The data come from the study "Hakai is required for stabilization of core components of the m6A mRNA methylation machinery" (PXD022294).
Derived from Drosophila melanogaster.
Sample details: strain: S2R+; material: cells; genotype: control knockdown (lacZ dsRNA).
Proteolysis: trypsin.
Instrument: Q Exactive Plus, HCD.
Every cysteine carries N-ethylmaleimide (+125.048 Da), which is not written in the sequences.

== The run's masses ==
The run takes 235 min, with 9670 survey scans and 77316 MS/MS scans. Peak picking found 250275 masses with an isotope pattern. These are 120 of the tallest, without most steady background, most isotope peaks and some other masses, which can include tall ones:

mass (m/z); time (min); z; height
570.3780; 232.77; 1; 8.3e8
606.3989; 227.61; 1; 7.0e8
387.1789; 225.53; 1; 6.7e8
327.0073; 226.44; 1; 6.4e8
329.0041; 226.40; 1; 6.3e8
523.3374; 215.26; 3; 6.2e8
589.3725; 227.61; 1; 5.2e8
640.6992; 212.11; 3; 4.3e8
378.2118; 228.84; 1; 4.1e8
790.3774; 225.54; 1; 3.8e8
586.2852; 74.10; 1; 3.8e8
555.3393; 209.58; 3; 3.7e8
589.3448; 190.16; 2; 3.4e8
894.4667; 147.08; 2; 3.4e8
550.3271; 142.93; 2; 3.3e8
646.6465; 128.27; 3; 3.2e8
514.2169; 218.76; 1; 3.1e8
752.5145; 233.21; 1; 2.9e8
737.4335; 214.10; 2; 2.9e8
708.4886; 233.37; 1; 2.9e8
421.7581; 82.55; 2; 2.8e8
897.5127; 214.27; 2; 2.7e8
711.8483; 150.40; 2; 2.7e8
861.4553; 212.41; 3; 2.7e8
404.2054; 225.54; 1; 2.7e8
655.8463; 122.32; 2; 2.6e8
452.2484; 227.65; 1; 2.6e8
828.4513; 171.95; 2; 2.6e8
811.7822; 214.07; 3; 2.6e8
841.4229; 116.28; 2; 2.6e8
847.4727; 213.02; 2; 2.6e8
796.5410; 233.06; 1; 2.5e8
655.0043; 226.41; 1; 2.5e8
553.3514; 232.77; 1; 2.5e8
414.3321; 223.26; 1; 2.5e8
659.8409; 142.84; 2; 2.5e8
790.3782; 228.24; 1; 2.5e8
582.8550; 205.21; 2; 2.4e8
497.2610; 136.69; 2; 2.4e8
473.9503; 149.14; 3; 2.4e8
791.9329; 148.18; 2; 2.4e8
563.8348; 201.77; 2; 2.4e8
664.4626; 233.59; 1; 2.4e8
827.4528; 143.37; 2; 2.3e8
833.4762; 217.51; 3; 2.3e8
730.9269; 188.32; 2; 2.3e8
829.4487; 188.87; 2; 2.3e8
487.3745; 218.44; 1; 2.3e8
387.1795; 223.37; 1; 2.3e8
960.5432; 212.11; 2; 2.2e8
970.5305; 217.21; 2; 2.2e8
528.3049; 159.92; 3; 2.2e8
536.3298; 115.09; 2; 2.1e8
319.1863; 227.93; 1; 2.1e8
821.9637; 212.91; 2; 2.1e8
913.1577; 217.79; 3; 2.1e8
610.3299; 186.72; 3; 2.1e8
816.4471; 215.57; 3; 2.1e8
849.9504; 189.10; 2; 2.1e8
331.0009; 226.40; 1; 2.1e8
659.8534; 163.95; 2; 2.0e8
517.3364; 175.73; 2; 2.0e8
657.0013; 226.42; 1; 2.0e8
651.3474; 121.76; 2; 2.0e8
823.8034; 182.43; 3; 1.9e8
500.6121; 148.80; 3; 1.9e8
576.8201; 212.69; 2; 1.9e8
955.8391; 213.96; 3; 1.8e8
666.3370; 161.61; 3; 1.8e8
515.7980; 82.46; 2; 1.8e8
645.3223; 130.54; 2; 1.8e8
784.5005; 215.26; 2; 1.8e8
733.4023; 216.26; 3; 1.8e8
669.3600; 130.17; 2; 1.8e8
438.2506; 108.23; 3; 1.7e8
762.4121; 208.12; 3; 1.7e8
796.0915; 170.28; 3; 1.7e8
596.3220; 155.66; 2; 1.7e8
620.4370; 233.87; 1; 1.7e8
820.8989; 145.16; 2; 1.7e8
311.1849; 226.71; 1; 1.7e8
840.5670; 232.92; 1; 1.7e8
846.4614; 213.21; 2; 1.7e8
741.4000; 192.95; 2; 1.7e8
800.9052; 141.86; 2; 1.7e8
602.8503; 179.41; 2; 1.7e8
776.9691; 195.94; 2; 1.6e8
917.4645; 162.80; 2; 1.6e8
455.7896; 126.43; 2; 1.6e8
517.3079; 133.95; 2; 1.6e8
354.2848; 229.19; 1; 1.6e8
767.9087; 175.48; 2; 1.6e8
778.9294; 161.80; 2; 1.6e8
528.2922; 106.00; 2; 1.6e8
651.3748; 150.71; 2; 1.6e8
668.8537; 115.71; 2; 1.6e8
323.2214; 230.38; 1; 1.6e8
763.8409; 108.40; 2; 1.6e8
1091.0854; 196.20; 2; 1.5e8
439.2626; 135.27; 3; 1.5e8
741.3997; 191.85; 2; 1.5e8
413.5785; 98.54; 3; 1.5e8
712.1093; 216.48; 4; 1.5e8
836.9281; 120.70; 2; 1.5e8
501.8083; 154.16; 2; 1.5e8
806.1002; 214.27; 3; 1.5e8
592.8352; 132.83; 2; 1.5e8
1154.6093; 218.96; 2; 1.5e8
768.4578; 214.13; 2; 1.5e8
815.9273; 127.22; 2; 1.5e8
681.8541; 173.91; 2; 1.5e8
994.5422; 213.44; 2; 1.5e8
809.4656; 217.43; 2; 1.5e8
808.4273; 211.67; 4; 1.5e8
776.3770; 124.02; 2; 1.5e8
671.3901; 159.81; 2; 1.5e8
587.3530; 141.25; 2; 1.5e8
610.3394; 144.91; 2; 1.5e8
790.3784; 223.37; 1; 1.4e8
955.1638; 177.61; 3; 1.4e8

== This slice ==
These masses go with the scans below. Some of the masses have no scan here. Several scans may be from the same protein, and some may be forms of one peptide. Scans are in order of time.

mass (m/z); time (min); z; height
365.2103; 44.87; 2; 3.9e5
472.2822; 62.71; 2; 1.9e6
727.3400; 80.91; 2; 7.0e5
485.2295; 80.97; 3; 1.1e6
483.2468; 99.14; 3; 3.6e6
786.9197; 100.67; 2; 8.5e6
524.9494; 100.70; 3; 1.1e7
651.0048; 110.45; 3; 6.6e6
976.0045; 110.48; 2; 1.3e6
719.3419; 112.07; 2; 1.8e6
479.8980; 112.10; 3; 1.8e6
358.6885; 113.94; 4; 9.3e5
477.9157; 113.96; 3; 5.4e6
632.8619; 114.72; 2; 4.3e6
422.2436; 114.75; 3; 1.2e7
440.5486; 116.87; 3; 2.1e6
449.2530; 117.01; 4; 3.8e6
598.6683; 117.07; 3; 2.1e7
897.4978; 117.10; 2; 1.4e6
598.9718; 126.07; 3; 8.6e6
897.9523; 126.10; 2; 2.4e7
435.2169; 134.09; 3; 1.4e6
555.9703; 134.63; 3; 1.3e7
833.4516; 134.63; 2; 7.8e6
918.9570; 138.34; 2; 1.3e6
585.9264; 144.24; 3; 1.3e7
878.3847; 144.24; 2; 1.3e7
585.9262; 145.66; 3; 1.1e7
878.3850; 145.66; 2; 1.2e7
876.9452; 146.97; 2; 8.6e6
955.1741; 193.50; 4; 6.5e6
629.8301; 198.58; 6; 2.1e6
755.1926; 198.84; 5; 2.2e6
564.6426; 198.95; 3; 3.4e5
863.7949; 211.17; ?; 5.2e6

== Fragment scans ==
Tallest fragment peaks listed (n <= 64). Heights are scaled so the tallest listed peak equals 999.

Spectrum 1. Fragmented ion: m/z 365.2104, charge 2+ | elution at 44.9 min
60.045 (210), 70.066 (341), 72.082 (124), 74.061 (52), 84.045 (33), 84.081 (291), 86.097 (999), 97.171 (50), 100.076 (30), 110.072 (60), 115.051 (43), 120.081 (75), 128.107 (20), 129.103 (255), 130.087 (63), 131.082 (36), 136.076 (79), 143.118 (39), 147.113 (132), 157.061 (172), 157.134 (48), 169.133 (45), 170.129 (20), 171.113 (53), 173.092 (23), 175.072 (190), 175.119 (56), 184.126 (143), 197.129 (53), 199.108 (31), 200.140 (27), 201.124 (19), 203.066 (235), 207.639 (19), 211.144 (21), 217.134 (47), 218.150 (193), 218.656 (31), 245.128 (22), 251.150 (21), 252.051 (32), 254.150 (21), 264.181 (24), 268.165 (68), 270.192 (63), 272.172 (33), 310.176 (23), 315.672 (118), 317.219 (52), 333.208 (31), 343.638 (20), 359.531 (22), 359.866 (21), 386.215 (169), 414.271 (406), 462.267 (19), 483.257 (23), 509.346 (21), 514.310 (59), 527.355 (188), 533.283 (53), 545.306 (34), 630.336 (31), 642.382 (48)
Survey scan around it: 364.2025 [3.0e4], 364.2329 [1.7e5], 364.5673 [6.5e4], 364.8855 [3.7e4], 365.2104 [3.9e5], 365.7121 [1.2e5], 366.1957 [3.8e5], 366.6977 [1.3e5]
Ions assigned: a1 (60.045), imm P (70.066), imm V (72.082), imm K-NH3 (84.081), imm L/I (86.097), y1-H2O (129.103), y1-NH3 (130.087), int(VA-CO) (143.118), y1 (147.113), int(PV-CO) (169.133), int(VA) (171.113), a2 (175.072), int(PV) (197.129), y2-H2O (200.140), y2-NH3 (201.124), b2 (203.066), y4++ (207.639), int(LP) (211.144), y2 (218.150), y5++ (264.181), int(PVA) (268.165), y3 (317.219), y4 (414.271), y5 (527.355), y6 (642.382)
Putative peptide: SDLPVAK
ID confidence: confident
Protein: procollagen-proline 4-dioxygenase (PH4alphaEFB, Q9VA69)

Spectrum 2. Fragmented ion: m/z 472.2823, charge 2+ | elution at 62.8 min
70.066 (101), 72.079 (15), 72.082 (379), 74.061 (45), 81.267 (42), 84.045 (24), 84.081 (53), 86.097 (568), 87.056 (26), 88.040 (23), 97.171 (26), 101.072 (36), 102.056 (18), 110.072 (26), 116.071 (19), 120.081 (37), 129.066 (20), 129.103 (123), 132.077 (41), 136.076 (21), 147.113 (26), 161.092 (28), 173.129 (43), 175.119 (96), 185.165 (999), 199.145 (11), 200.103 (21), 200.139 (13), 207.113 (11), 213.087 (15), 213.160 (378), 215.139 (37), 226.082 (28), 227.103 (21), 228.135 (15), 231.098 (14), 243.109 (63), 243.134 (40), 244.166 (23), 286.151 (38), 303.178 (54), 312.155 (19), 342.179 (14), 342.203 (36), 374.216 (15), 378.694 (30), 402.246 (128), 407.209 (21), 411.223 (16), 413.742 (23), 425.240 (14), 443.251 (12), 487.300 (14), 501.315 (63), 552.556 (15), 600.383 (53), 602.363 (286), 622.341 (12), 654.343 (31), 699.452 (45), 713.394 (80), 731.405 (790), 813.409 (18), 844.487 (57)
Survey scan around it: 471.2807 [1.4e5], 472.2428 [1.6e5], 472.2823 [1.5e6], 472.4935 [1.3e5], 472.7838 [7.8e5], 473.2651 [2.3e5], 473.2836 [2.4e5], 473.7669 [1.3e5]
Ions assigned: imm V (72.082), imm T (74.061), imm E-H2O (84.045), imm L/I (86.097), imm Q (101.072), imm E (102.056), y1 (175.119), a2 (185.165), int(VV) (199.145), int(VQ-CO) (200.139), int(ET-H2O) (213.087), b2 (213.160), int(IE-CO) (215.139), int(VQ) (228.135), int(ET) (231.098), int(IE) (243.134), y2-NH3 (286.151), y2 (303.178), b3 (342.203), y3 (402.246), y7-H2O++ (413.742), b4-H2O (425.240), b4 (443.251), y4 (501.315), y5 (602.363), y6-H2O (713.394), y6 (731.405), y7 (844.487)
Putative peptide: VIETVVQR
ID confidence: confident
Protein: procollagen-proline 4-dioxygenase (PH4alphaEFB, Q9VA69)

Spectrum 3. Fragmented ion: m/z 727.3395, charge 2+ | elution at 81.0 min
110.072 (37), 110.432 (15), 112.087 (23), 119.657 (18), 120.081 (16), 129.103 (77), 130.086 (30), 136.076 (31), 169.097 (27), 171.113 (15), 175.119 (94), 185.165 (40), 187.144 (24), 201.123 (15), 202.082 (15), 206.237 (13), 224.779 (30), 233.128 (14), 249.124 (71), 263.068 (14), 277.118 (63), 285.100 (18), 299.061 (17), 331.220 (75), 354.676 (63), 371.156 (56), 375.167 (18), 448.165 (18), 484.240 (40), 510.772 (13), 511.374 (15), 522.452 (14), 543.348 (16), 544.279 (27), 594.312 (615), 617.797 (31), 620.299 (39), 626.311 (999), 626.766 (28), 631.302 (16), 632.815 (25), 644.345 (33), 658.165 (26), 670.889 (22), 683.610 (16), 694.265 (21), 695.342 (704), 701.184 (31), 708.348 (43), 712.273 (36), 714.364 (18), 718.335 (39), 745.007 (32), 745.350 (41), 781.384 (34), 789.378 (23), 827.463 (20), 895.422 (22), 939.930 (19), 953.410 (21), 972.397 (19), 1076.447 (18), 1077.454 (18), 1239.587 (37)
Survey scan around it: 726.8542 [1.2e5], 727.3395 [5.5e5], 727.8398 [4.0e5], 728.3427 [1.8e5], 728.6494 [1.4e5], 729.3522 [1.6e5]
Ions assigned: imm R-NH3 (112.087), imm F (120.081), y1 (175.119), y2 (331.220), b4 (371.156), b5 (484.240), y4-NH3 (544.279), y10-CH4SO++ (594.312), y10-NH3++ (617.797), y10++ (626.311), b6 (631.302), y5-CH4SO (644.345), prec-CH4SO++ (695.342), y5 (708.348), prec-H2O++ (718.335), y7-NH3 (953.410)
Putative peptide: SDPAIFDM(+15.99)TERR
ID confidence: confident
Protein: procollagen-proline 4-dioxygenase (PH4alphaEFB, Q9VA69)
Apparently also in the isolation window: M(+15.99)HYYTPYNSNNGGGSVNYK, charge 3, m/z 727.98; its peaks: b2 (285.100), b3 (448.165), b5 (712.273), y8 (781.384), y9 (895.422), b7 (972.397)

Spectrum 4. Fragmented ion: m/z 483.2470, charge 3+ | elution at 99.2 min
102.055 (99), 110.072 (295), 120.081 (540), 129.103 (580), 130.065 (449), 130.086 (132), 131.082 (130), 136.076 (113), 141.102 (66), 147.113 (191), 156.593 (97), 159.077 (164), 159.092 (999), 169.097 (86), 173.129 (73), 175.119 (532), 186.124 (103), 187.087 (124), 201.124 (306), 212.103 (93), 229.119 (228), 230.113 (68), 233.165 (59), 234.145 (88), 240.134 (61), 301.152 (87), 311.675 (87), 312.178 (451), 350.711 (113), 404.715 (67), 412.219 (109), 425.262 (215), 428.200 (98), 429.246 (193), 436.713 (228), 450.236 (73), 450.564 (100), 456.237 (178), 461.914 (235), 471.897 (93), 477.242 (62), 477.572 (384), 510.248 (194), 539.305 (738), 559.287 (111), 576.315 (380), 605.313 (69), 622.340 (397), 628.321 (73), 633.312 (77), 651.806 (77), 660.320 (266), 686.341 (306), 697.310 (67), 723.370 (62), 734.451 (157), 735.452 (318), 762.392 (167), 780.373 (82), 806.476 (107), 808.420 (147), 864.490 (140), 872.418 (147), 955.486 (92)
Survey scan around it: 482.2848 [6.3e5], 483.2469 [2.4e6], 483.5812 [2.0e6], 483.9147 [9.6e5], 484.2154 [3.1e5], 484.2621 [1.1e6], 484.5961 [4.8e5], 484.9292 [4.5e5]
Ions assigned: imm H (110.072), imm F (120.081), int(GT-CO) (131.082), y2++ (156.593), int(GT) (159.077), imm W (159.092), b2-NH3 (169.097), y1 (175.119), b2 (186.124), int(GTA-H2O) (212.103), int(GTA) (230.113), int(GTAA) (301.152), y2 (312.178), y6-CH4SO++ (404.715), b5-NH3 (412.219), y3 (425.262), y6-NH3++ (428.200), b5 (429.246), y6++ (436.713), prec-CH4SO+++ (461.914), prec-H2O+++ (477.242), prec-NH3+++ (477.572), y7++ (510.248), y4 (539.305), b6-NH3 (559.287), b6 (576.315), y5-CH4SO (622.340), y11-CH4SO++ (628.321), y11-NH3++ (651.806), y11++ (660.320), y5 (686.341), b7 (762.392), y6-CH4SO (808.420), y6 (872.418), y7-CH4SO (955.486)
Putative peptide: KGTAAFWM(+15.99)NLHR
ID confidence: confident
Protein: procollagen-proline 4-dioxygenase (PH4alphaEFB, Q9VA69)

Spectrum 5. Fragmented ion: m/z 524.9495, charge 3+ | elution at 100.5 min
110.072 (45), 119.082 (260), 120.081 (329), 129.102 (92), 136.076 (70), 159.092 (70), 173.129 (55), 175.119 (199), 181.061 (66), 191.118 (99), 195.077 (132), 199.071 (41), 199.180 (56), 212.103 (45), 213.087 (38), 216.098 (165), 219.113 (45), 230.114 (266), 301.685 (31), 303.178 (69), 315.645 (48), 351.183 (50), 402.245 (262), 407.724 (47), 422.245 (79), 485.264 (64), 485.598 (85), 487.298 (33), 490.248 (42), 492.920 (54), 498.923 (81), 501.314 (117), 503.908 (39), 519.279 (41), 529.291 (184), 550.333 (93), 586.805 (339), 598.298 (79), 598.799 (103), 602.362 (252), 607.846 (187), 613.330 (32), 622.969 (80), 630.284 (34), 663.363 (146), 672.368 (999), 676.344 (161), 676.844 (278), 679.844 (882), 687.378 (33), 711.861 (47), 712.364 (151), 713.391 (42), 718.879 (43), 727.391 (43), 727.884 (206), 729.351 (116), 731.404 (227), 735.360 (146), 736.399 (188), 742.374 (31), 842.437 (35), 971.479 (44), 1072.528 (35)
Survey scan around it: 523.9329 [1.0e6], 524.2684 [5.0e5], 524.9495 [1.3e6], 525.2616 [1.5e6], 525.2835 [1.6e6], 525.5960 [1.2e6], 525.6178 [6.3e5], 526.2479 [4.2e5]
Compared with scan 2, the neutral mass is about 629.28 Da heavier. Shared peaks include that scan's y1, y2, y3, y4, y5 and y6. Moved by the same mass: that scan's b2 to 842.437 (b7 here), b3 to 971.479 (b8 here), b4 to 1072.528 (b9 here).
Ions assigned: y1 (175.119), b2-H2O (212.103), b2-NH3 (213.087), b2 (230.114), y5++ (301.685), y2 (303.178), b5++ (315.645), y3 (402.245), y4 (501.314), prec-NH3+++ (519.279), y9++ (550.333), y5 (602.362), y10++ (607.846), b5 (630.284), y11-H2O++ (663.363), y11++ (672.368), y6-H2O (713.391), y12-H2O++ (727.391), y12-NH3++ (727.884), b6 (729.351), y6 (731.404), y12++ (736.399), b7 (842.437), b8 (971.479), b9 (1072.528)
Putative peptide: TQEDRVIETVVQR
ID confidence: confident
Protein: procollagen-proline 4-dioxygenase (PH4alphaEFB, Q9VA69)

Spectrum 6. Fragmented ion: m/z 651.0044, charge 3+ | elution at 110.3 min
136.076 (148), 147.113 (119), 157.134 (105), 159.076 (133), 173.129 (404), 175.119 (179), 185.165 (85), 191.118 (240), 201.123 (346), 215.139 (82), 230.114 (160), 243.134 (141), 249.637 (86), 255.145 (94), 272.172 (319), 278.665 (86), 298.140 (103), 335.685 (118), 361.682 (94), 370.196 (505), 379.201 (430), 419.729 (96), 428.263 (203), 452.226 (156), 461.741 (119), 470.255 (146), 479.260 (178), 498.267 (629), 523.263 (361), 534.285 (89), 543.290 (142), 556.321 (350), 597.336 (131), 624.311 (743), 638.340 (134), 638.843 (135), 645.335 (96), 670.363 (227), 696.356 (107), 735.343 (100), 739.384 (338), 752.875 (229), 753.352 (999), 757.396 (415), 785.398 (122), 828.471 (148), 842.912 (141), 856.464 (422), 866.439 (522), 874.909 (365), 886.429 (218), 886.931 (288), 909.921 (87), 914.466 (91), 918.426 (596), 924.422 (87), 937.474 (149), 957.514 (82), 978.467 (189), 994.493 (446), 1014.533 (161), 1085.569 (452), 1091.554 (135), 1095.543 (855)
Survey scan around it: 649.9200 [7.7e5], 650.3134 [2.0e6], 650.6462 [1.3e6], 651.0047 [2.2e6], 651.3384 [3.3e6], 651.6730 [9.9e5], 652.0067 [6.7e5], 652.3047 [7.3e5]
Ions assigned: imm Y (136.076), int(TG) (159.076), int(TV-CO) (173.129), y1 (175.119), int(TV) (201.123), int(LE-CO) (215.139), int(TGA) (230.114), int(LE) (243.134), b5++ (278.665), b6++ (335.685), b7-H2O++ (370.196), b7++ (379.201), b8-H2O++ (419.729), b4 (428.263), y3 (452.226), b9-H2O++ (470.255), b9++ (479.260), y4 (523.263), b11-H2O++ (534.285), b11++ (543.290), b5 (556.321), y5 (624.311), prec-NH3+++ (645.335), b6 (670.363), y6-H2O (735.343), b7-H2O (739.384), y6 (753.352), b7 (757.396), a8 (828.471), b8 (856.464), y7 (866.439), y8 (937.474), b9 (957.514), y9 (994.493), b10 (1014.533), b11 (1085.569), y10 (1095.543)
Putative peptide: RATVQNSVTGALETANYR
ID confidence: confident
Protein: procollagen-proline 4-dioxygenase (PH4alphaEFB, Q9VA69)

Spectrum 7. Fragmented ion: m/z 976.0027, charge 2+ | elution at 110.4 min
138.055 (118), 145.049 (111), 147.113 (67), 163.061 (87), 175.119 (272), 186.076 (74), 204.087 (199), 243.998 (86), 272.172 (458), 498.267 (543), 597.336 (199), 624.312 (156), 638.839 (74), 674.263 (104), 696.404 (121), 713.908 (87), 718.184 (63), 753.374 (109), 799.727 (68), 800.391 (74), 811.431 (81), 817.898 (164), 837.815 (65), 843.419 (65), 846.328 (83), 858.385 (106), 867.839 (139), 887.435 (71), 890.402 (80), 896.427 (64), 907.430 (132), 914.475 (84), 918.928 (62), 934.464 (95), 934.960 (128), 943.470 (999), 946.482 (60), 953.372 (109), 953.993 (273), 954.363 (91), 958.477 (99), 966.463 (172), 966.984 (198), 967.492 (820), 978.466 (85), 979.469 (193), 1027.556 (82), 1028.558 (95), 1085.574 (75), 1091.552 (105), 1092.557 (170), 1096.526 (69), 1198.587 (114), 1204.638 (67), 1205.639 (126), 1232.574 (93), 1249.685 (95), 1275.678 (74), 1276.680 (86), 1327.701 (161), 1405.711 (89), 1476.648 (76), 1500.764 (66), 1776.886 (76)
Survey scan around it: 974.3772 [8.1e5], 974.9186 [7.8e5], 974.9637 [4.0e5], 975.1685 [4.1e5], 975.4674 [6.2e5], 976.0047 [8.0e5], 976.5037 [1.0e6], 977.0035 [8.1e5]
Same neutral mass as scan 6, in a different charge state and at about the same time. Recurring here: scan 6's b11, y1 and y5.
Ions assigned: y1 (175.119), y5 (624.312), y14-H2O++ (753.374), prec-NH3++ (967.492), b11 (1085.574), b13 (1327.701), b17 (1776.886)
Putative peptide: RATVQNSVTGALETANYR
ID confidence: tentative
Protein: procollagen-proline 4-dioxygenase (PH4alphaEFB, Q9VA69), if the peptide is right

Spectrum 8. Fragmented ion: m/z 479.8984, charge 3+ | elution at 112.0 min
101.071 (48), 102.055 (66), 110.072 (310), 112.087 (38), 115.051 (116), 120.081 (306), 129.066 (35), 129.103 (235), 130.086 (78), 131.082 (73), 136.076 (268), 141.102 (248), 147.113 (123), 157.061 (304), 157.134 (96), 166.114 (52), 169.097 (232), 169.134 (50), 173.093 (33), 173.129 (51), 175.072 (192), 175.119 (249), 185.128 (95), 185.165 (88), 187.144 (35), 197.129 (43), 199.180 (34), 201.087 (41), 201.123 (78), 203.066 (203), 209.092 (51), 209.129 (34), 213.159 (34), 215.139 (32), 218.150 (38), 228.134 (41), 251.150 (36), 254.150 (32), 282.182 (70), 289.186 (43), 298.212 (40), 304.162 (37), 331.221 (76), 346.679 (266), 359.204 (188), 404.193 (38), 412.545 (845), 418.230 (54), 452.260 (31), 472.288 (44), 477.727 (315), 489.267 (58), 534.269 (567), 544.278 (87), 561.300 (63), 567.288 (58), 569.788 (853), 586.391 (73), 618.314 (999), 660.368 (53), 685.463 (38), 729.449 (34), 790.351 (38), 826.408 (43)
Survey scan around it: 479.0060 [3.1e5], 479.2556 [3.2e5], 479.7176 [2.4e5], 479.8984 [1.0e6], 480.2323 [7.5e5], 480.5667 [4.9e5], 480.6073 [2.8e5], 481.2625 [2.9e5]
Against scan 3, this peptide measures about 15.99 Da lighter. Recurring here: that scan's y1 and y2. Moved by the same mass, divided by the ion's charge: scan 3's y10++ to 618.314.
Ions assigned: imm E (102.055), imm R-NH3 (112.087), imm F (120.081), int(PA-CO) (141.102), int(AI-CO) (157.134), y2++ (166.114), int(PA) (169.097), a2 (175.072), y1 (175.119), int(AI) (185.128), b2 (203.066), int(PAI) (282.182), y2 (331.221), y5++ (346.679), y6++ (404.193), y10+++ (412.545), y7++ (477.727), y8++ (534.269), int(PAIFD) (544.278), y9++ (569.788), y10++ (618.314), y6-NH3 (790.351)
Putative peptide: SDPAIFDMTERR
ID confidence: confident
Protein: procollagen-proline 4-dioxygenase (PH4alphaEFB, Q9VA69)

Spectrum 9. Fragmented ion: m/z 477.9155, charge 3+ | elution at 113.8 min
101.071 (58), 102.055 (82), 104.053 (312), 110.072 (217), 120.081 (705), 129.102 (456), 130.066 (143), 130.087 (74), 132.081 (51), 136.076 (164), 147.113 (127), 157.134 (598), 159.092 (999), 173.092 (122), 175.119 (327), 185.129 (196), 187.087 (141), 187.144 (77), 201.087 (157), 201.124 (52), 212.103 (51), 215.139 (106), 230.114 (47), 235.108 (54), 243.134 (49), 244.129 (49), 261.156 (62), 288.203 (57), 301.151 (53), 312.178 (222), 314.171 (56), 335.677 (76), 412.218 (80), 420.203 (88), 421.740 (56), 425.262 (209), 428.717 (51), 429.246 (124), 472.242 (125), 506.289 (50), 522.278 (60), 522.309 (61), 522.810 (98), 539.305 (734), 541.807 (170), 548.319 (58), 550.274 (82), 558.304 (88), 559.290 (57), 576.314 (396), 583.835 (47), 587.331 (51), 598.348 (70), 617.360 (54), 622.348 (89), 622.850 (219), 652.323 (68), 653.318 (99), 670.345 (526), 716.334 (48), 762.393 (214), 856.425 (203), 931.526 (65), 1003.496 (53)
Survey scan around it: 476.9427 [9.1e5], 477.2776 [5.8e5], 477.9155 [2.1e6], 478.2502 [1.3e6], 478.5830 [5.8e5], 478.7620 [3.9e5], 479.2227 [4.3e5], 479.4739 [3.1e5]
Compared with scan 4, this peptide measures about 15.99 Da lighter. Shared peaks include that scan's b5, b6, b7, y1, y2, y3 and y4. Shifted by that mass, divided by the ion's charge: scan 4's y5 to 670.345, y6 to 856.425, y6++ to 428.717, y11++ to 652.323.
Ions assigned: imm M (104.053), imm H (110.072), imm F (120.081), imm W (159.092), int(TA) (173.092), y1 (175.119), int(GTA-H2O) (212.103), int(GTA) (230.114), int(TAA) (244.129), int(GTAA) (301.151), y2 (312.178), y5++ (335.677), b5-NH3 (412.218), y6-NH3++ (420.203), y3 (425.262), y6++ (428.717), b5 (429.246), prec-NH3+++ (472.242), y4-NH3 (522.278), y4 (539.305), a6 (548.319), b6-H2O (558.304), b6-NH3 (559.290), b6 (576.314), y11++ (652.323), y5-NH3 (653.318), y5 (670.345), b7 (762.393), y6 (856.425), y7 (1003.496)
Putative peptide: KGTAAFWMNLHR
ID confidence: confident
Protein: procollagen-proline 4-dioxygenase (PH4alphaEFB, Q9VA69)

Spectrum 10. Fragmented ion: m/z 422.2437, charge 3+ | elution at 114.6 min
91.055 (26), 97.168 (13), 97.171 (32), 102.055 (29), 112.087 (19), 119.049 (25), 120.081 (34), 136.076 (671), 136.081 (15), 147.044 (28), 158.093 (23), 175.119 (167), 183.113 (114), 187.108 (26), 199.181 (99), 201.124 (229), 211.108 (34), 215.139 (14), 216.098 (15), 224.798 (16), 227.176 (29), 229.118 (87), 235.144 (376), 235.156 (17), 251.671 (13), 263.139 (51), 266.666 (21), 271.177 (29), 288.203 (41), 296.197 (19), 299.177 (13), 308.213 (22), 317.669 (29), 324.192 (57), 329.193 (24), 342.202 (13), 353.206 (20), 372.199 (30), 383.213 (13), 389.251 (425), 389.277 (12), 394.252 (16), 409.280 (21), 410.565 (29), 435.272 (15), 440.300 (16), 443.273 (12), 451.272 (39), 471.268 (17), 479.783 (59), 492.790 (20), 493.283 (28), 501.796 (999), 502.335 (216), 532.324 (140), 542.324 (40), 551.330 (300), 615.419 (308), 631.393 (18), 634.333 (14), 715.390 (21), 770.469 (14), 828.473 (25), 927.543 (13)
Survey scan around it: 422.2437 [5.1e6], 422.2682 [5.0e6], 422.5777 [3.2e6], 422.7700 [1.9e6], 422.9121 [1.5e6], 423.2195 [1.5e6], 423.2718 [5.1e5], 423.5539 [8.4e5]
Ions assigned: imm R-NH3 (112.087), imm F (120.081), imm Y (136.076), y1-NH3 (158.093), y1 (175.119), int(VT-H2O) (183.113), int(VT) (201.124), int(TN) (216.098), a2 (235.144), b2 (263.139), y4++ (266.666), y2-NH3 (271.177), y2 (288.203), b5++ (317.669), int(TNR) (372.199), y6++ (394.252), y3 (435.272), y7++ (451.272), int(VTNR) (471.268), y8-H2O++ (492.790), y8-NH3++ (493.283), y8++ (501.796), y4 (532.324), y9-H2O++ (542.324), y9++ (551.330), y5 (631.393), b5 (634.333), b6-H2O (715.390), y6-NH3 (770.469)
Putative peptide: YVTNRVPFLR
ID confidence: confident
Protein: procollagen-proline 4-dioxygenase (PH4alphaEFB, Q9VA69)

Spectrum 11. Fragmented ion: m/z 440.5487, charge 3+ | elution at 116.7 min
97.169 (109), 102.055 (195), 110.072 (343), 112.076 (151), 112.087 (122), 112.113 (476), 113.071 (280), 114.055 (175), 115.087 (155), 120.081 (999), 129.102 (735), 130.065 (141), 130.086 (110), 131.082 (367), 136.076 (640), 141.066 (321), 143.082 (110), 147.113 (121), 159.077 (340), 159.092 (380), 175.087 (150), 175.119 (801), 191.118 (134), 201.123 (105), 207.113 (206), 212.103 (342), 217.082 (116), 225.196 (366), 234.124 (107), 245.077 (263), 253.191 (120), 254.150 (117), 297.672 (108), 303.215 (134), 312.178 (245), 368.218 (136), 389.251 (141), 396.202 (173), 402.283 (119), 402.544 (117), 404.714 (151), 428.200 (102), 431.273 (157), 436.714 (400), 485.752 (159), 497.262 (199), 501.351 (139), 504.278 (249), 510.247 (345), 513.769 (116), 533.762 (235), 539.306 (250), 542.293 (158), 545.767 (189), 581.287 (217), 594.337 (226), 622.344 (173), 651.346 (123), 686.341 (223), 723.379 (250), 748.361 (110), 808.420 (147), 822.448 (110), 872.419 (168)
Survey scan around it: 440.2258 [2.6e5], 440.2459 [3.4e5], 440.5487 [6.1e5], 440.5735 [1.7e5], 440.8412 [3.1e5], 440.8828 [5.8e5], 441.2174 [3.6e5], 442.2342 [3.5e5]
Compared with scan 4, this peptide measures about 128.09 Da lighter. Shared peaks include that scan's y1, y2, y4, y5, y6, y6++ and y7++.
Ions assigned: imm H (110.072), imm R-NH3 (112.087), int(AA-CO) (115.087), imm F (120.081), a2 (131.082), b2-H2O (141.066), int(AA) (143.082), b2 (159.077), imm W (159.092), y1 (175.119), b3-H2O (212.103), y2 (312.178), y6-CH4SO++ (404.714), y6-NH3++ (428.200), y6++ (436.714), y7++ (510.247), y8-CH4SO++ (513.769), y4 (539.306), y8++ (545.767), y9++ (581.287), y5-CH4SO (622.344), y5 (686.341), y6-CH4SO (808.420), y6 (872.419)
Putative peptide: GTAAFWM(+15.99)NLHR
ID confidence: confident
Protein: procollagen-proline 4-dioxygenase (PH4alphaEFB, Q9VA69)

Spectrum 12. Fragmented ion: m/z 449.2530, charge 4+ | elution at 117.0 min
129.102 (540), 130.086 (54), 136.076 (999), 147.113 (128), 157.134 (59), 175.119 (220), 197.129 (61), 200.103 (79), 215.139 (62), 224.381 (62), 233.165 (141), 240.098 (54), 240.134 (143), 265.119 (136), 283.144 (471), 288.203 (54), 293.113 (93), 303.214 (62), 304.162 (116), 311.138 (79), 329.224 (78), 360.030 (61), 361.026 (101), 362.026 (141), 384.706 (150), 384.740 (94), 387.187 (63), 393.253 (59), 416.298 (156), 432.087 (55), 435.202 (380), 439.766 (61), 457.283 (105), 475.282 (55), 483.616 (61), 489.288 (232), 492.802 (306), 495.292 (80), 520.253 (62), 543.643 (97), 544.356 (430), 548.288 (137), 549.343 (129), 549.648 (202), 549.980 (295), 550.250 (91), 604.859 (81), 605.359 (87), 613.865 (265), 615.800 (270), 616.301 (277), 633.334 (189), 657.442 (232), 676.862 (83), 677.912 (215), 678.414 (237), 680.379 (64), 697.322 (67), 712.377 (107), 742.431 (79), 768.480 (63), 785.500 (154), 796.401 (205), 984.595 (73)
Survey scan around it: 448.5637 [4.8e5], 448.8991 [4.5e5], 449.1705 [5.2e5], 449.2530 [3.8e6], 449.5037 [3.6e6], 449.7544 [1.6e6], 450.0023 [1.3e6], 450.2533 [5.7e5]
Ions assigned: y1-H2O (129.102), y1-NH3 (130.086), imm Y (136.076), y1 (147.113), int(AQ) (200.103), int(YE-CO) (265.119), a2 (283.144), int(YE) (293.113), y2 (303.214), b2 (311.138), y5++ (329.224), y6-NH3++ (384.740), int(EKE) (387.187), y6++ (393.253), y3 (416.298), y7++ (457.283), y8++ (492.802), y12+++ (495.292), y4 (544.356), y9++ (549.343), y13+++ (549.648), y13+++ iso1 (549.980), int(YEKE) (550.250), y10-H2O++ (604.859), y10-H2O++ iso1 (605.359), y10++ (613.865), y5 (657.442), y11++ (677.912), y11++ iso1 (678.414), b5 (697.322), y12++ (742.431), y6-NH3 (768.480), y6 (785.500), y8 (984.595)
Putative peptide: FYEKEIAQQLQLRK
ID confidence: confident
Protein: procollagen-proline 4-dioxygenase (PH4alphaEFB, Q9VA69)

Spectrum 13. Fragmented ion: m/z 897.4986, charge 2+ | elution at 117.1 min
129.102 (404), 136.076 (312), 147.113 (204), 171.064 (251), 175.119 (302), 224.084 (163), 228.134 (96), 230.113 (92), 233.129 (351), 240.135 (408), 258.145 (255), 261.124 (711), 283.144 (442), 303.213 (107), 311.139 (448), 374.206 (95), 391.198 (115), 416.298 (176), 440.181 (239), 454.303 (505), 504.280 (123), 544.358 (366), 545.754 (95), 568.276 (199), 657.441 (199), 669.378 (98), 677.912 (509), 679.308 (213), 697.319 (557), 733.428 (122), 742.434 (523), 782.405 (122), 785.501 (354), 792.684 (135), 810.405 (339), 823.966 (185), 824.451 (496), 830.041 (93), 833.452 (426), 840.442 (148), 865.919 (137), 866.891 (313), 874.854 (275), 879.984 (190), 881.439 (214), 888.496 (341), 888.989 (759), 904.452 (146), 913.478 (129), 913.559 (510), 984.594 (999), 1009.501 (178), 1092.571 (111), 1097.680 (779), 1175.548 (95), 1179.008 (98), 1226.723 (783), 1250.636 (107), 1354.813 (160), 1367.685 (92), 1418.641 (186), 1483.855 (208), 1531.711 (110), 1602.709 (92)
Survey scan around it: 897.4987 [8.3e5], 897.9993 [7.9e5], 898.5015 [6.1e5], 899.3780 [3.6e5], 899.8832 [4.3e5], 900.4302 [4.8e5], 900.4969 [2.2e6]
The same neutral mass as scan 12, at another charge and at about the same time. Shared peaks include scan 12's y2, y3, y4, y5, y6, y8, y11++ and y12++.
Ions assigned: y1-H2O (129.102), imm Y (136.076), y1 (147.113), int(EK-H2O) (240.135), int(EK) (258.145), a2 (283.144), y2 (303.213), b2 (311.139), y3 (416.298), b3 (440.181), y4 (544.358), b4 (568.276), y5 (657.441), y11++ (677.912), b5-H2O (679.308), b5 (697.319), y12-H2O++ (733.428), y12++ (742.434), a6 (782.405), y6 (785.501), b6 (810.405), y13++ (823.966), b13++ (824.451), b7 (881.439), prec-H2O++ (888.496), prec-NH3++ (888.989), y7 (913.559), y8 (984.594), b8 (1009.501), y9 (1097.680), y10 (1226.723), b10 (1250.636), y11 (1354.813), y12 (1483.855)
Putative peptide: FYEKEIAQQLQLRK
ID confidence: confident
Protein: procollagen-proline 4-dioxygenase (PH4alphaEFB, Q9VA69)

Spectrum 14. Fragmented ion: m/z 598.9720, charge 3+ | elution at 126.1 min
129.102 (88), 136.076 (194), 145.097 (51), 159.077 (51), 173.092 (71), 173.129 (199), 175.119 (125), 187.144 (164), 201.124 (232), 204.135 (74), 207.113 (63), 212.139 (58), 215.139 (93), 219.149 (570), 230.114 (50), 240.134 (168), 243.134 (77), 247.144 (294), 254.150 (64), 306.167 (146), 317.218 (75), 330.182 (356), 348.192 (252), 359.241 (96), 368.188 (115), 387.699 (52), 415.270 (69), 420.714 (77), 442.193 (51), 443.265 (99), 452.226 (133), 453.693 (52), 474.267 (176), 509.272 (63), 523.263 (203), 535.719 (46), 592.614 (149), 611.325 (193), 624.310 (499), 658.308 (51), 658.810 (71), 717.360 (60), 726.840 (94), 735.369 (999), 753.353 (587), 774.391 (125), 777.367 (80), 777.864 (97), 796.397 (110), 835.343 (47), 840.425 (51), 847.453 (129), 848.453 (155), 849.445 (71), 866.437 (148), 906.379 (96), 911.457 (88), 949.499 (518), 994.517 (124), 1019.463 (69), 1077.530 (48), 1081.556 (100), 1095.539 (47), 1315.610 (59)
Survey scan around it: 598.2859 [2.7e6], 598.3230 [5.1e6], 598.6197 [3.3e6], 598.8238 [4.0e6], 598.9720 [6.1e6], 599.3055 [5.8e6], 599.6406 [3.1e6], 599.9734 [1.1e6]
Relative to scan 6, this peptide measures about 156.10 Da lighter. Shared peaks include that scan's y1, y3, y4, y5, y6, y7 and y10.
Ions assigned: imm Y (136.076), a2 (145.097), b2 (173.092), y1 (175.119), int(TGA) (230.114), b3-H2O (254.150), y3 (452.226), y4 (523.263), y5 (624.310), y6 (753.353), b9-H2O (840.425), y7 (866.437), b10-H2O (911.457), y10-H2O (1077.530), y10 (1095.539)
Putative peptide: ATVQNSVTGALETANYR
ID confidence: confident
Protein: procollagen-proline 4-dioxygenase (PH4alphaEFB, Q9VA69)

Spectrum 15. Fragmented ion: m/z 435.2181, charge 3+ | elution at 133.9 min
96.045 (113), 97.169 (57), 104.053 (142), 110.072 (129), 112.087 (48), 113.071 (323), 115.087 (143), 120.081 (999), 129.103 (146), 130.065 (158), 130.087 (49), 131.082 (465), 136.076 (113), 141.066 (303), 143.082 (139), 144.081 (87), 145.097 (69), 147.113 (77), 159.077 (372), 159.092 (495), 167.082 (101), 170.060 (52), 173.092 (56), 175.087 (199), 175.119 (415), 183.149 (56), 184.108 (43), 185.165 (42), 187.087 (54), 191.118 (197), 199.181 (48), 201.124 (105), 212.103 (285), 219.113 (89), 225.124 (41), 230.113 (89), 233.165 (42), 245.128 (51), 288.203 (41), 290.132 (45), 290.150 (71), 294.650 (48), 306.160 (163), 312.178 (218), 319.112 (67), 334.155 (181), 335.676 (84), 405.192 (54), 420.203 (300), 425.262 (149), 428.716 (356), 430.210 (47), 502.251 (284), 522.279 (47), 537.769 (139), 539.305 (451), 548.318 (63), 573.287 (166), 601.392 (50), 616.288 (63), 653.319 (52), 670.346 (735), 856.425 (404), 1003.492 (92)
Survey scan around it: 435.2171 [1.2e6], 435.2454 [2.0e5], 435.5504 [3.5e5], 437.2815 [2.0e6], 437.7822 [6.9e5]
Compared with scan 11, this peptide measures about 15.99 Da lighter. The peaks in common include that scan's b2, y1, y2 and y4. Moved by the same mass, divided by the ion's charge: scan 11's y5 to 670.346, y6 to 856.425, y6++ to 428.716, y7++ to 502.251, y8++ to 537.769.
Ions assigned: imm M (104.053), imm H (110.072), imm R-NH3 (112.087), int(AA-CO) (115.087), imm F (120.081), a2 (131.082), b2-H2O (141.066), int(AA) (143.082), int(TA-CO) (145.097), b2 (159.077), imm W (159.092), int(TA) (173.092), y1 (175.119), int(AF-CO) (191.118), b3-H2O (212.103), int(AF) (219.113), b3 (230.113), int(AAF) (290.150), int(FW-CO) (306.160), y2 (312.178), int(FW) (334.155), y5++ (335.676), int(AFW) (405.192), y6-NH3++ (420.203), y3 (425.262), y6++ (428.716), b5-H2O (430.210), y7++ (502.251), y4-NH3 (522.279), y8++ (537.769), y4 (539.305), y9++ (573.287), b6-H2O (616.288), y5-NH3 (653.319), y5 (670.346), y6 (856.425), y7 (1003.492)
Putative peptide: GTAAFWMNLHR
ID confidence: confident
Protein: procollagen-proline 4-dioxygenase (PH4alphaEFB, Q9VA69)

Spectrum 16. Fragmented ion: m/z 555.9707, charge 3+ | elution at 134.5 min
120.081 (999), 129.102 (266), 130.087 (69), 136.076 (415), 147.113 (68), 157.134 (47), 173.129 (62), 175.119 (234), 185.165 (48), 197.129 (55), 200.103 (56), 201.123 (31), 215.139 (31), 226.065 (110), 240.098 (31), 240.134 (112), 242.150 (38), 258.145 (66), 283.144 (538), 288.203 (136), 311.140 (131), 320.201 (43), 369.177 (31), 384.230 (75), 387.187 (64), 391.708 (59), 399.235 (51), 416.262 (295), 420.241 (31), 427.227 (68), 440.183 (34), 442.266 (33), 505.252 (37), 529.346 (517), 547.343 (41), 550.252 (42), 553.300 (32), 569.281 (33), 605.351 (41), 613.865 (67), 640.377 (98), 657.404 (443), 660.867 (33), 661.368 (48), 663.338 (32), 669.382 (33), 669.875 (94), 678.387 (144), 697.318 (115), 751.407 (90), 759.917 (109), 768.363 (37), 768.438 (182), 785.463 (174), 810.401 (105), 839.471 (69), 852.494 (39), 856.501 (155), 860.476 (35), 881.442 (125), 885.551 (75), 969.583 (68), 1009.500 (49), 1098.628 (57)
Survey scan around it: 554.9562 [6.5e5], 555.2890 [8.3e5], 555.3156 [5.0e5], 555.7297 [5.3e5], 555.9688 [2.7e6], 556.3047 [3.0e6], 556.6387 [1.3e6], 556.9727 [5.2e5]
Relative to scan 13, the neutral mass is about 128.09 Da lighter. The peaks in common include scan 13's b2, b3, b5, b6, b7 and b8. Shifted by that mass: scan 13's y2 to 175.119 (y1 here), y3 to 288.203 (y2 here), y4 to 416.262 (y3 here), y5 to 529.346 (y4 here), y6 to 657.404 (y5 here).
Ions assigned: imm F (120.081), imm Y (136.076), y1 (175.119), int(AQ) (200.103), int(EK-H2O) (240.134), int(QL) (242.150), int(EK) (258.145), a2 (283.144), y2 (288.203), b2 (311.140), int(EKE-H2O) (369.177), int(EKE) (387.187), y3-NH3 (399.235), y3 (416.262), y7-NH3++ (420.241), b3 (440.183), int(KEIA) (442.266), b8++ (505.252), y4 (529.346), int(YEKE) (550.252), b9++ (569.281), y10-NH3++ (605.351), y10++ (613.865), y5-NH3 (640.377), y5 (657.404), y11-H2O++ (669.382), y11-NH3++ (669.875), y11++ (678.387), b5 (697.318), y12-NH3++ (751.407), y12++ (759.917), y6-NH3 (768.438), y6 (785.463), b6 (810.401), y7-NH3 (839.471), y7 (856.501), b7 (881.442), y8 (969.583), b8 (1009.500), y9 (1098.628)
Putative peptide: FYEKEIAQQLQLR
ID confidence: confident
Protein: procollagen-proline 4-dioxygenase (PH4alphaEFB, Q9VA69)

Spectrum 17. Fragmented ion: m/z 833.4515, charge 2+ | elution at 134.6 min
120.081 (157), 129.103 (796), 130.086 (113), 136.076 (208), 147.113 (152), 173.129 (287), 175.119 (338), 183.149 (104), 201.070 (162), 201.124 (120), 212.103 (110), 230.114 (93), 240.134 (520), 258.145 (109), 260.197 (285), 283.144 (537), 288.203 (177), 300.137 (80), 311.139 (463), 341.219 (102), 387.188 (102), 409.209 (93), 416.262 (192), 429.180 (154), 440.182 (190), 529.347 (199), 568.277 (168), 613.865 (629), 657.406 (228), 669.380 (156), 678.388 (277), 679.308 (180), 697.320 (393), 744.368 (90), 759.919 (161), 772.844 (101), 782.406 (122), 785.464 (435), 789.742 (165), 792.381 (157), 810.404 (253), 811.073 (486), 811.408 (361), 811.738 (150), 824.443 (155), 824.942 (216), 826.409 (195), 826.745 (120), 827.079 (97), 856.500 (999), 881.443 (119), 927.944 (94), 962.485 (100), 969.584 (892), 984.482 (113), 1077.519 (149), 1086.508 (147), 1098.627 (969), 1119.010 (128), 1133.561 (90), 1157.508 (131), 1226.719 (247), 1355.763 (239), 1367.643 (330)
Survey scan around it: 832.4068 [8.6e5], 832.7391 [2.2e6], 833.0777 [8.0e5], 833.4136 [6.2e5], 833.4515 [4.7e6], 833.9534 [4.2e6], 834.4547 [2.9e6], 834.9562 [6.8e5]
The same neutral mass as scan 16, in a different charge state and at about the same time. The peaks in common include scan 16's y5, y6, y7, y8, y9, y10++, y11++ and y12++.
Ions assigned: imm F (120.081), imm Y (136.076), y1 (175.119), int(EK-H2O) (240.134), int(EK) (258.145), a2 (283.144), y2 (288.203), b2 (311.139), int(EKE) (387.188), y3 (416.262), b3 (440.182), y4 (529.347), b4 (568.277), y10++ (613.865), y5 (657.406), y11-H2O++ (669.380), y11++ (678.388), b5-H2O (679.308), b5 (697.320), y12++ (759.919), a6 (782.406), y6 (785.464), b6 (810.404), prec-H2O++ (824.443), prec-NH3++ (824.942), y7 (856.500), b7 (881.443), y8 (969.584), y9 (1098.627), y10 (1226.719), y11 (1355.763)
Putative peptide: FYEKEIAQQLQLR
ID confidence: confident
Protein: procollagen-proline 4-dioxygenase (PH4alphaEFB, Q9VA69)

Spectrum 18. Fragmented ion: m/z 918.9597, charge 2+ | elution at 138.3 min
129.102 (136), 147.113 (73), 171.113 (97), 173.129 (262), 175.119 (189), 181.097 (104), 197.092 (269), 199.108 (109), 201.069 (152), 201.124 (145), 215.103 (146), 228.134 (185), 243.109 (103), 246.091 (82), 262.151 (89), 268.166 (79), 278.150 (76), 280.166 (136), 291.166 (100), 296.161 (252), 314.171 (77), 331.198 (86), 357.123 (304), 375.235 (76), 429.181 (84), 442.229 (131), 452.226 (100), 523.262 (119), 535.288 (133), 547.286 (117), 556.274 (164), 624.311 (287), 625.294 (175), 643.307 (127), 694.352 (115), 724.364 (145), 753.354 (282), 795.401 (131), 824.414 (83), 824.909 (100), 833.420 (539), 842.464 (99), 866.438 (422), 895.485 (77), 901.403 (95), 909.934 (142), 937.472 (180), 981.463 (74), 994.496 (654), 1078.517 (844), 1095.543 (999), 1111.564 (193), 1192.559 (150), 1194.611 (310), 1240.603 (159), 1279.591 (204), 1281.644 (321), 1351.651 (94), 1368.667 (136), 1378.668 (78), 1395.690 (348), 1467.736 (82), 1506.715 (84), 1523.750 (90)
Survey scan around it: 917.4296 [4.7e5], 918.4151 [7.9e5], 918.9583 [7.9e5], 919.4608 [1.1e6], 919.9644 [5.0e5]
Against scan 14, this peptide measures about 42.01 Da heavier. Shared peaks include that scan's y1, y3, y4, y5, y6, y7 and y10. Moved by the same mass: that scan's b2 to 215.103.
Ions assigned: int(TV-CO) (173.129), y1 (175.119), b2-H2O (197.092), int(TV) (201.124), b2 (215.103), int(VQ) (228.134), int(QN) (243.109), b3-H2O (296.161), b3 (314.171), b4 (442.229), y3 (452.226), y4 (523.262), b5 (556.274), y5 (624.311), b6-H2O (625.294), b6 (643.307), b7-H2O (724.364), y6 (753.354), y7 (866.438), y8 (937.472), y9 (994.496), y10-NH3 (1078.517), y10 (1095.543), y11 (1194.611), y12 (1281.644), b14-NH3 (1368.667), y13-NH3 (1378.668), y13 (1395.690), y14-NH3 (1506.715), y14 (1523.750)
Putative peptide: (+42.01)-ATVQNSVTGALETANYR
ID confidence: fairly confident
Protein: procollagen-proline 4-dioxygenase (PH4alphaEFB, Q9VA69)

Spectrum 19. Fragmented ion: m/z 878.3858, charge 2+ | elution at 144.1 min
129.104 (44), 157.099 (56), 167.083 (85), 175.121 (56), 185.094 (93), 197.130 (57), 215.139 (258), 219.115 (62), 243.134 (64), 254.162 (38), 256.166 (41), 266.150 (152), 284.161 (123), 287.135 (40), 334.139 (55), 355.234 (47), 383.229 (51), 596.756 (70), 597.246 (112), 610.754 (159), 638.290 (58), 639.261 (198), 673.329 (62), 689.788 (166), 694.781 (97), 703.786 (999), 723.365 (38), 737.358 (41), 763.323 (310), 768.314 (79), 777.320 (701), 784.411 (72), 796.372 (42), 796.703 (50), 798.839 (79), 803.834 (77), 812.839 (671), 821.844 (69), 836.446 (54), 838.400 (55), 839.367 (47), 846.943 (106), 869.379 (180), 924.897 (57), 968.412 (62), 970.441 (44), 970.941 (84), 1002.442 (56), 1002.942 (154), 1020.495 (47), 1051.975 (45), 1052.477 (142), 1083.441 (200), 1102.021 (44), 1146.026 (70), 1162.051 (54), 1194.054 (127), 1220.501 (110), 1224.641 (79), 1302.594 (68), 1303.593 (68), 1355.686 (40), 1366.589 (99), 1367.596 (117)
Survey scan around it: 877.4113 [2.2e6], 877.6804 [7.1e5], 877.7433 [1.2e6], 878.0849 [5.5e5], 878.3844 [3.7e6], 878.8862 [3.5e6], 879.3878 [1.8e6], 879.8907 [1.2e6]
Ions assigned: int(LE-CO) (215.139), int(FA) (219.115), int(LE) (243.134), b2 (254.162), int(GEF) (334.139), b4 (597.246), b9++ (610.754), b10++ (639.261), y6 (673.329), b11-H2O++ (694.781), b11++ (703.786), b12-H2O++ (768.314), b12++ (777.320), b13-H2O++ (803.834), b13++ (812.839), b6 (839.367), prec-H2O++ (869.379), b7 (968.412), b8 (1083.441), b9 (1220.501)
Putative peptide: RPCDLEEDHGEFAI
ID confidence: confident
Protein: procollagen-proline 4-dioxygenase (PH4alphaEFB, Q9VA69)

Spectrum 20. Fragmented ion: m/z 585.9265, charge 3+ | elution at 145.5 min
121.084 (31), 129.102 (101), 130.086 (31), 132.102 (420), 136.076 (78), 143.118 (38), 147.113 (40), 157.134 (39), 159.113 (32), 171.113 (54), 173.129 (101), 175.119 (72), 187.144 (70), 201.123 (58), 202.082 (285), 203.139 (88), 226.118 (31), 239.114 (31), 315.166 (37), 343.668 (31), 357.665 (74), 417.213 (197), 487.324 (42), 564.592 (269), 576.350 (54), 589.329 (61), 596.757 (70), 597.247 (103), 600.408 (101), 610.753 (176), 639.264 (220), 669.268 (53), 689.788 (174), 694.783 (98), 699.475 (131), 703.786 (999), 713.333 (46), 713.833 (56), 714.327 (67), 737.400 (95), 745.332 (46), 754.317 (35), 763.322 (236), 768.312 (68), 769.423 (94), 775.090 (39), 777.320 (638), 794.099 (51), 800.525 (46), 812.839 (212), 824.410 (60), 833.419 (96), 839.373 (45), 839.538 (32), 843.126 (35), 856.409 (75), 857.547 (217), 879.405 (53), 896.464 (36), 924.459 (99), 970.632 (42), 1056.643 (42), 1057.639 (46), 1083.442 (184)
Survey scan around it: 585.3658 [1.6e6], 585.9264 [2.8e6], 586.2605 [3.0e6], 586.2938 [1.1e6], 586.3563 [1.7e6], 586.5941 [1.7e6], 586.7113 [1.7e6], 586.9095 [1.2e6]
The same neutral mass as scan 19, at another charge. The peaks in common include that scan's b4, b6, b8, b9++, b10++, b11++, b12++ and b13++.
Ions assigned: y1 (132.102), y2 (203.139), b4 (597.247), b9++ (610.753), b10++ (639.264), b11-H2O++ (694.783), b11++ (703.786), b12-H2O++ (768.312), b12++ (777.320), b13++ (812.839), b6 (839.373), b8 (1083.442)
Putative peptide: RPCDLEEDHGEFAI
ID confidence: confident
Protein: procollagen-proline 4-dioxygenase (PH4alphaEFB, Q9VA69)
Apparently also in the isolation window: LGSGGVVLLLNK, charge 2, m/z 585.37; its peaks: y1 (147.113), b2 (171.113), b4 (315.166), y4 (487.324), y5 (600.408), y6 (699.475), y11 (1056.643)

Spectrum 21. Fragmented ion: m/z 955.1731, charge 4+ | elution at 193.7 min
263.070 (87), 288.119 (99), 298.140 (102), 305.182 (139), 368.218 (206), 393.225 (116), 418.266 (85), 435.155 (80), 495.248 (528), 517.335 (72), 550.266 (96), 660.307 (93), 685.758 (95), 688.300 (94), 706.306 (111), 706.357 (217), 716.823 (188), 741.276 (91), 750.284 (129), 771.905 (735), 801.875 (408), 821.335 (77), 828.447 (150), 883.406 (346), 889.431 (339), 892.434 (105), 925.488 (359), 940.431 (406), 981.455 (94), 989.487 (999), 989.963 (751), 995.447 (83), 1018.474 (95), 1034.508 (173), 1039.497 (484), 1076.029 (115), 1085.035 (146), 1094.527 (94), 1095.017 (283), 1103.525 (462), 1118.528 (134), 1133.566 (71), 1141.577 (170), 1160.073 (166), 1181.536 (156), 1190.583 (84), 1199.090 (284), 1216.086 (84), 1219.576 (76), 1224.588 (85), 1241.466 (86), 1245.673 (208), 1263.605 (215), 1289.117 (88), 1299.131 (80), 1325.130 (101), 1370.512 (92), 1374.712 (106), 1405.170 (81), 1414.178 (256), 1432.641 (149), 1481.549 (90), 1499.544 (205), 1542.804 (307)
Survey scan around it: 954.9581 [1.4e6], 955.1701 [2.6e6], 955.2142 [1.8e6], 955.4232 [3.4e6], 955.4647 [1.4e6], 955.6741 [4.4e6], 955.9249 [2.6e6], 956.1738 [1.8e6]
Ions assigned: int(DM(+15.99)) (263.070), b3 (288.119), y3 (393.225), b4 (435.155), y17+++ (660.307), b7 (706.306), y12++ (716.823), y14++ (801.875), b8 (821.335), y15++ (883.406), y7 (889.431), y16++ (940.431), y17-NH3++ (981.455), y17++ (989.963), y8 (1018.474), y18++ (1039.497), y19-H2O++ (1094.527), y19-NH3++ (1095.017), y19++ (1103.525), y20++ (1160.073), y9 (1181.536), y21-NH3++ (1216.086), y21++ (1224.588), b12 (1241.466), y22++ (1289.117), b13 (1370.512), y12 (1432.641), b14-H2O (1481.549), b14 (1499.544)
Putative peptide: TADM(+15.99)TGLDM(+15.99)DSAEELQVVNYGIGGHYEPHFDFAR
ID confidence: confident
Protein: procollagen-proline 4-dioxygenase (PH4alphaEFB, Q9VA69)

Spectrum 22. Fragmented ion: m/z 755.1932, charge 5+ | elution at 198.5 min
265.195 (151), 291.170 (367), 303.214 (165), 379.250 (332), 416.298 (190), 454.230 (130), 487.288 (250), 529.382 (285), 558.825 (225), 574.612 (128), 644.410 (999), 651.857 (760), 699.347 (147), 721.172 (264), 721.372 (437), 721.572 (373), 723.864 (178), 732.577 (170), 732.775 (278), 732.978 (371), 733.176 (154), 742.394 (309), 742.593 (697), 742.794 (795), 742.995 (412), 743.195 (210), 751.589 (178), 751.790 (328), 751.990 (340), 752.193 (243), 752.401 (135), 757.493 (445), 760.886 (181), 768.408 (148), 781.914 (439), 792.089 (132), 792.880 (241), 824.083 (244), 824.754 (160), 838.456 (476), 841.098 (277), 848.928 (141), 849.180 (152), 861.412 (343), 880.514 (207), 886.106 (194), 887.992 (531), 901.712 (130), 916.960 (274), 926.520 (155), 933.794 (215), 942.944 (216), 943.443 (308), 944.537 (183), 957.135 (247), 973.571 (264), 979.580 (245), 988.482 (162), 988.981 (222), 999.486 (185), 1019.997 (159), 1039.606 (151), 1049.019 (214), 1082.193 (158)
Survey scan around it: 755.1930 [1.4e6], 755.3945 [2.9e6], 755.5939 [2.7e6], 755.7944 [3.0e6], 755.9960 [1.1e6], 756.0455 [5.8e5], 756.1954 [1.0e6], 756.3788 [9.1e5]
Ions assigned: y4++ (265.195), y2 (303.214), y6++ (379.250), y3 (416.298), y8++ (487.288), y4 (529.382), b10++ (558.825), y14+++ (574.612), y5 (644.410), b12++ (651.857), y30^5 (721.172), y30^5 iso1 (721.372), y30^5 iso2 (721.572), y31^5 (732.577), y31^5 iso1 (732.775), y31^5 iso2 (732.978), y31^5 iso3 (733.176), prec-CH4SO^5 (742.394), prec-CH4SO^5 iso1 (742.593), prec-CH4SO^5 iso2 (742.794), prec-CH4SO^5 iso3 (742.995), prec-H2O^5 (751.589), prec-NH3^5 (751.790), prec-NH3^5 iso1 (751.990), prec-NH3^5 iso2 (752.193), y6 (757.493), y13-CH4SO++ (760.886), b20+++ (768.408), b14++ (781.914), b21+++ (792.089), y13++ (792.880), y20+++ (824.083), b15++ (838.456), b22+++ (841.098), y14++ (861.412), b8 (880.514), y22+++ (886.106), b16++ (887.992), b24+++ (933.794), y15++ (942.944), y15++ iso1 (943.443), b17++ (944.537), y8 (973.571), b9 (979.580), y16++ (999.486), y17++ (1049.019)
Putative peptide: LGPLKLEEVHADPYIVIYHDAM(+15.99)YDSEIDLIKR
ID confidence: confident
Protein: procollagen-proline 4-dioxygenase (PH4alphaEFB, Q9VA69)

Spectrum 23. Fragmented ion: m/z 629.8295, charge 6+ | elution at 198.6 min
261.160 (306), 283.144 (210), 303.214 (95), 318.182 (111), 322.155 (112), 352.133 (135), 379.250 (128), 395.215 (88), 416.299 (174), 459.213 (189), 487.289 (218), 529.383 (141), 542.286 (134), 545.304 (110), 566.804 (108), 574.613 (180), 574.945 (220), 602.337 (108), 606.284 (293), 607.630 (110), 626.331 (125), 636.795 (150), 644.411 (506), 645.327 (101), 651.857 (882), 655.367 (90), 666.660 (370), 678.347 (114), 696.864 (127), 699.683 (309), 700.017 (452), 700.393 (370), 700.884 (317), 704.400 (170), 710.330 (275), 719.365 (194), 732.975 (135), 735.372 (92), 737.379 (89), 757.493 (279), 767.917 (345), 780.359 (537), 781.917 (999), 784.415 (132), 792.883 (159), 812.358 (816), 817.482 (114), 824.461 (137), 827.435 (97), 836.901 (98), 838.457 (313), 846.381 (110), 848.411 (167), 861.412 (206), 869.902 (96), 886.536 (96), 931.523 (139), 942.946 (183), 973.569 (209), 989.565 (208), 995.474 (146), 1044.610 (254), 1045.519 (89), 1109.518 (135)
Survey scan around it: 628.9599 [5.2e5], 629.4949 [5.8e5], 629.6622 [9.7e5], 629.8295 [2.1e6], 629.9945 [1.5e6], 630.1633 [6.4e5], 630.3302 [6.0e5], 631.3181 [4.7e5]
Ions assigned: y2 (303.214), y6++ (379.250), y3 (416.299), y8++ (487.289), y4 (529.383), y14+++ (574.613), y14+++ iso1 (574.945), y10++ (626.331), y5 (644.411), b12++ (651.857), y16+++ (666.660), y17+++ (699.683), y17+++ iso1 (700.017), y12++ (735.372), y18+++ (737.379), y6 (757.493), b14++ (781.917), y13++ (792.883), b15++ (838.457), y14++ (861.412), y7 (886.536), y15++ (942.946), y8 (973.569)
Putative peptide: LGPLKLEEVHADPYIVIYHDAM(+15.99)YDSEIDLIKR at M+2
ID confidence: confident
Protein: procollagen-proline 4-dioxygenase (PH4alphaEFB, Q9VA69)

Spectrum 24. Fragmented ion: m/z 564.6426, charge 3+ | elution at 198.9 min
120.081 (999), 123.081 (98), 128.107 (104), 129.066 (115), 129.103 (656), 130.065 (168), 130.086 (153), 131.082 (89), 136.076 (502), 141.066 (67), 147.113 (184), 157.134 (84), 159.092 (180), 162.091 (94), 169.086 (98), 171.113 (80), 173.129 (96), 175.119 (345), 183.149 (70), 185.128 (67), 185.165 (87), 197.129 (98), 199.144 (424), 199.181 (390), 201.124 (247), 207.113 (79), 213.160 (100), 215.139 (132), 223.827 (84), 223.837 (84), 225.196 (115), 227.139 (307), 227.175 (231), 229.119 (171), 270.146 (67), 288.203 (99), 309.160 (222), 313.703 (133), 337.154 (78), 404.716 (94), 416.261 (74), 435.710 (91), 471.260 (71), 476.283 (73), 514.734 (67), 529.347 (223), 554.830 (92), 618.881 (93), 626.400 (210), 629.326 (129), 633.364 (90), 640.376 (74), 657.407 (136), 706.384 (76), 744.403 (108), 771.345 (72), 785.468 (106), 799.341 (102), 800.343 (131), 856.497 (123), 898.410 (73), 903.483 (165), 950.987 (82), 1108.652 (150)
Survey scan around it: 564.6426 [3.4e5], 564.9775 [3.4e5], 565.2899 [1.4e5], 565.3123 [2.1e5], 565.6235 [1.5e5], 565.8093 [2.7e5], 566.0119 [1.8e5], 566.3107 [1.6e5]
Relative to scan 16, the neutral mass is about 26.02 Da heavier. The peaks in common include scan 16's y1, y2, y3, y4, y5, y6 and y7. Shifted by that mass: that scan's b2 to 337.154.
Ions assigned: imm F (120.081), imm Y (136.076), y1 (175.119), y2 (288.203), a2 (309.160), b2 (337.154), y3 (416.261), y4 (529.347), y5-NH3 (640.376), y5 (657.407), y6 (785.468), y7 (856.497)
Putative peptide: (+26.02)-FYEKEIAQQLQLR
ID confidence: fairly confident
Protein: procollagen-proline 4-dioxygenase (PH4alphaEFB, Q9VA69)

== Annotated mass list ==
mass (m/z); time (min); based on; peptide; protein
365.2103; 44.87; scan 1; SDLPVAK; PH4alphaEFB
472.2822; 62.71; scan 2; VIETVVQR; PH4alphaEFB
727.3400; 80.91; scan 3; SDPAIFDM(+15.99)TERR; PH4alphaEFB
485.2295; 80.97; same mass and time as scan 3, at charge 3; SDPAIFDM(+15.99)TERR; PH4alphaEFB
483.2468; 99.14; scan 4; KGTAAFWM(+15.99)NLHR; PH4alphaEFB
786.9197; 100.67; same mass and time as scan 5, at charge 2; TQEDRVIETVVQR; PH4alphaEFB
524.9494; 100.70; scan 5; TQEDRVIETVVQR; PH4alphaEFB
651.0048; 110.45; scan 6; RATVQNSVTGALETANYR; PH4alphaEFB
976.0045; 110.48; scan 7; RATVQNSVTGALETANYR (uncertain); PH4alphaEFB, if the peptide is right
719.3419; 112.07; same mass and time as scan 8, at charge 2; SDPAIFDMTERR; PH4alphaEFB
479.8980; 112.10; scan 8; SDPAIFDMTERR; PH4alphaEFB
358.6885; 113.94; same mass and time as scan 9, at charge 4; KGTAAFWMNLHR; PH4alphaEFB
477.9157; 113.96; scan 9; KGTAAFWMNLHR; PH4alphaEFB
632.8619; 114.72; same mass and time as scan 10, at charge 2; YVTNRVPFLR; PH4alphaEFB
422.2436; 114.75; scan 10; YVTNRVPFLR; PH4alphaEFB
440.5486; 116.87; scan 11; GTAAFWM(+15.99)NLHR; PH4alphaEFB
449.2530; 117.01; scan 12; FYEKEIAQQLQLRK; PH4alphaEFB
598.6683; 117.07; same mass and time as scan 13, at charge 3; FYEKEIAQQLQLRK; PH4alphaEFB
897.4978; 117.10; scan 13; FYEKEIAQQLQLRK; PH4alphaEFB
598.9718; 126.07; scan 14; ATVQNSVTGALETANYR; PH4alphaEFB
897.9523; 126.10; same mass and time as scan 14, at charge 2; ATVQNSVTGALETANYR; PH4alphaEFB
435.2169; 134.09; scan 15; GTAAFWMNLHR; PH4alphaEFB
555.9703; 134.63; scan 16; FYEKEIAQQLQLR; PH4alphaEFB
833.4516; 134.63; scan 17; FYEKEIAQQLQLR; PH4alphaEFB
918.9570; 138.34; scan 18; (+42.01)-ATVQNSVTGALETANYR; PH4alphaEFB
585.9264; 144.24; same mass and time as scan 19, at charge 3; RPCDLEEDHGEFAI; PH4alphaEFB
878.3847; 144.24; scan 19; RPCDLEEDHGEFAI; PH4alphaEFB
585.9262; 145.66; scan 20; RPCDLEEDHGEFAI; PH4alphaEFB
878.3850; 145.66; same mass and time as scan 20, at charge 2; RPCDLEEDHGEFAI; PH4alphaEFB
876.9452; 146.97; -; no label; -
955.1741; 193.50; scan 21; TADM(+15.99)TGLDM(+15.99)DSAEELQVVNYGIGGHYEPHFDFAR; PH4alphaEFB
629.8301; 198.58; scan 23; LGPLKLEEVHADPYIVIYHDAM(+15.99)YDSEIDLIKR at M+2; PH4alphaEFB
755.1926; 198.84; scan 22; LGPLKLEEVHADPYIVIYHDAM(+15.99)YDSEIDLIKR; PH4alphaEFB
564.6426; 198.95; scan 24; (+26.02)-FYEKEIAQQLQLR; PH4alphaEFB
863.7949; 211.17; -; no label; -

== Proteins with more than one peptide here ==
- Scans 1, 2, 3, 4, 5, 6, 8, 9, 10, 11, 12, 13, 14, 15, 16, 17, 18, 19, 20, 21, 22, 23 and 24: 14 peptides of procollagen-proline 4-dioxygenase (PH4alphaEFB, Q9VA69). These scans cover residues 256-269, 282-300, 324-365, 373-390, 399-445, 490-501 and 537-550 of its 550 residues. Scan 7 may belong here too.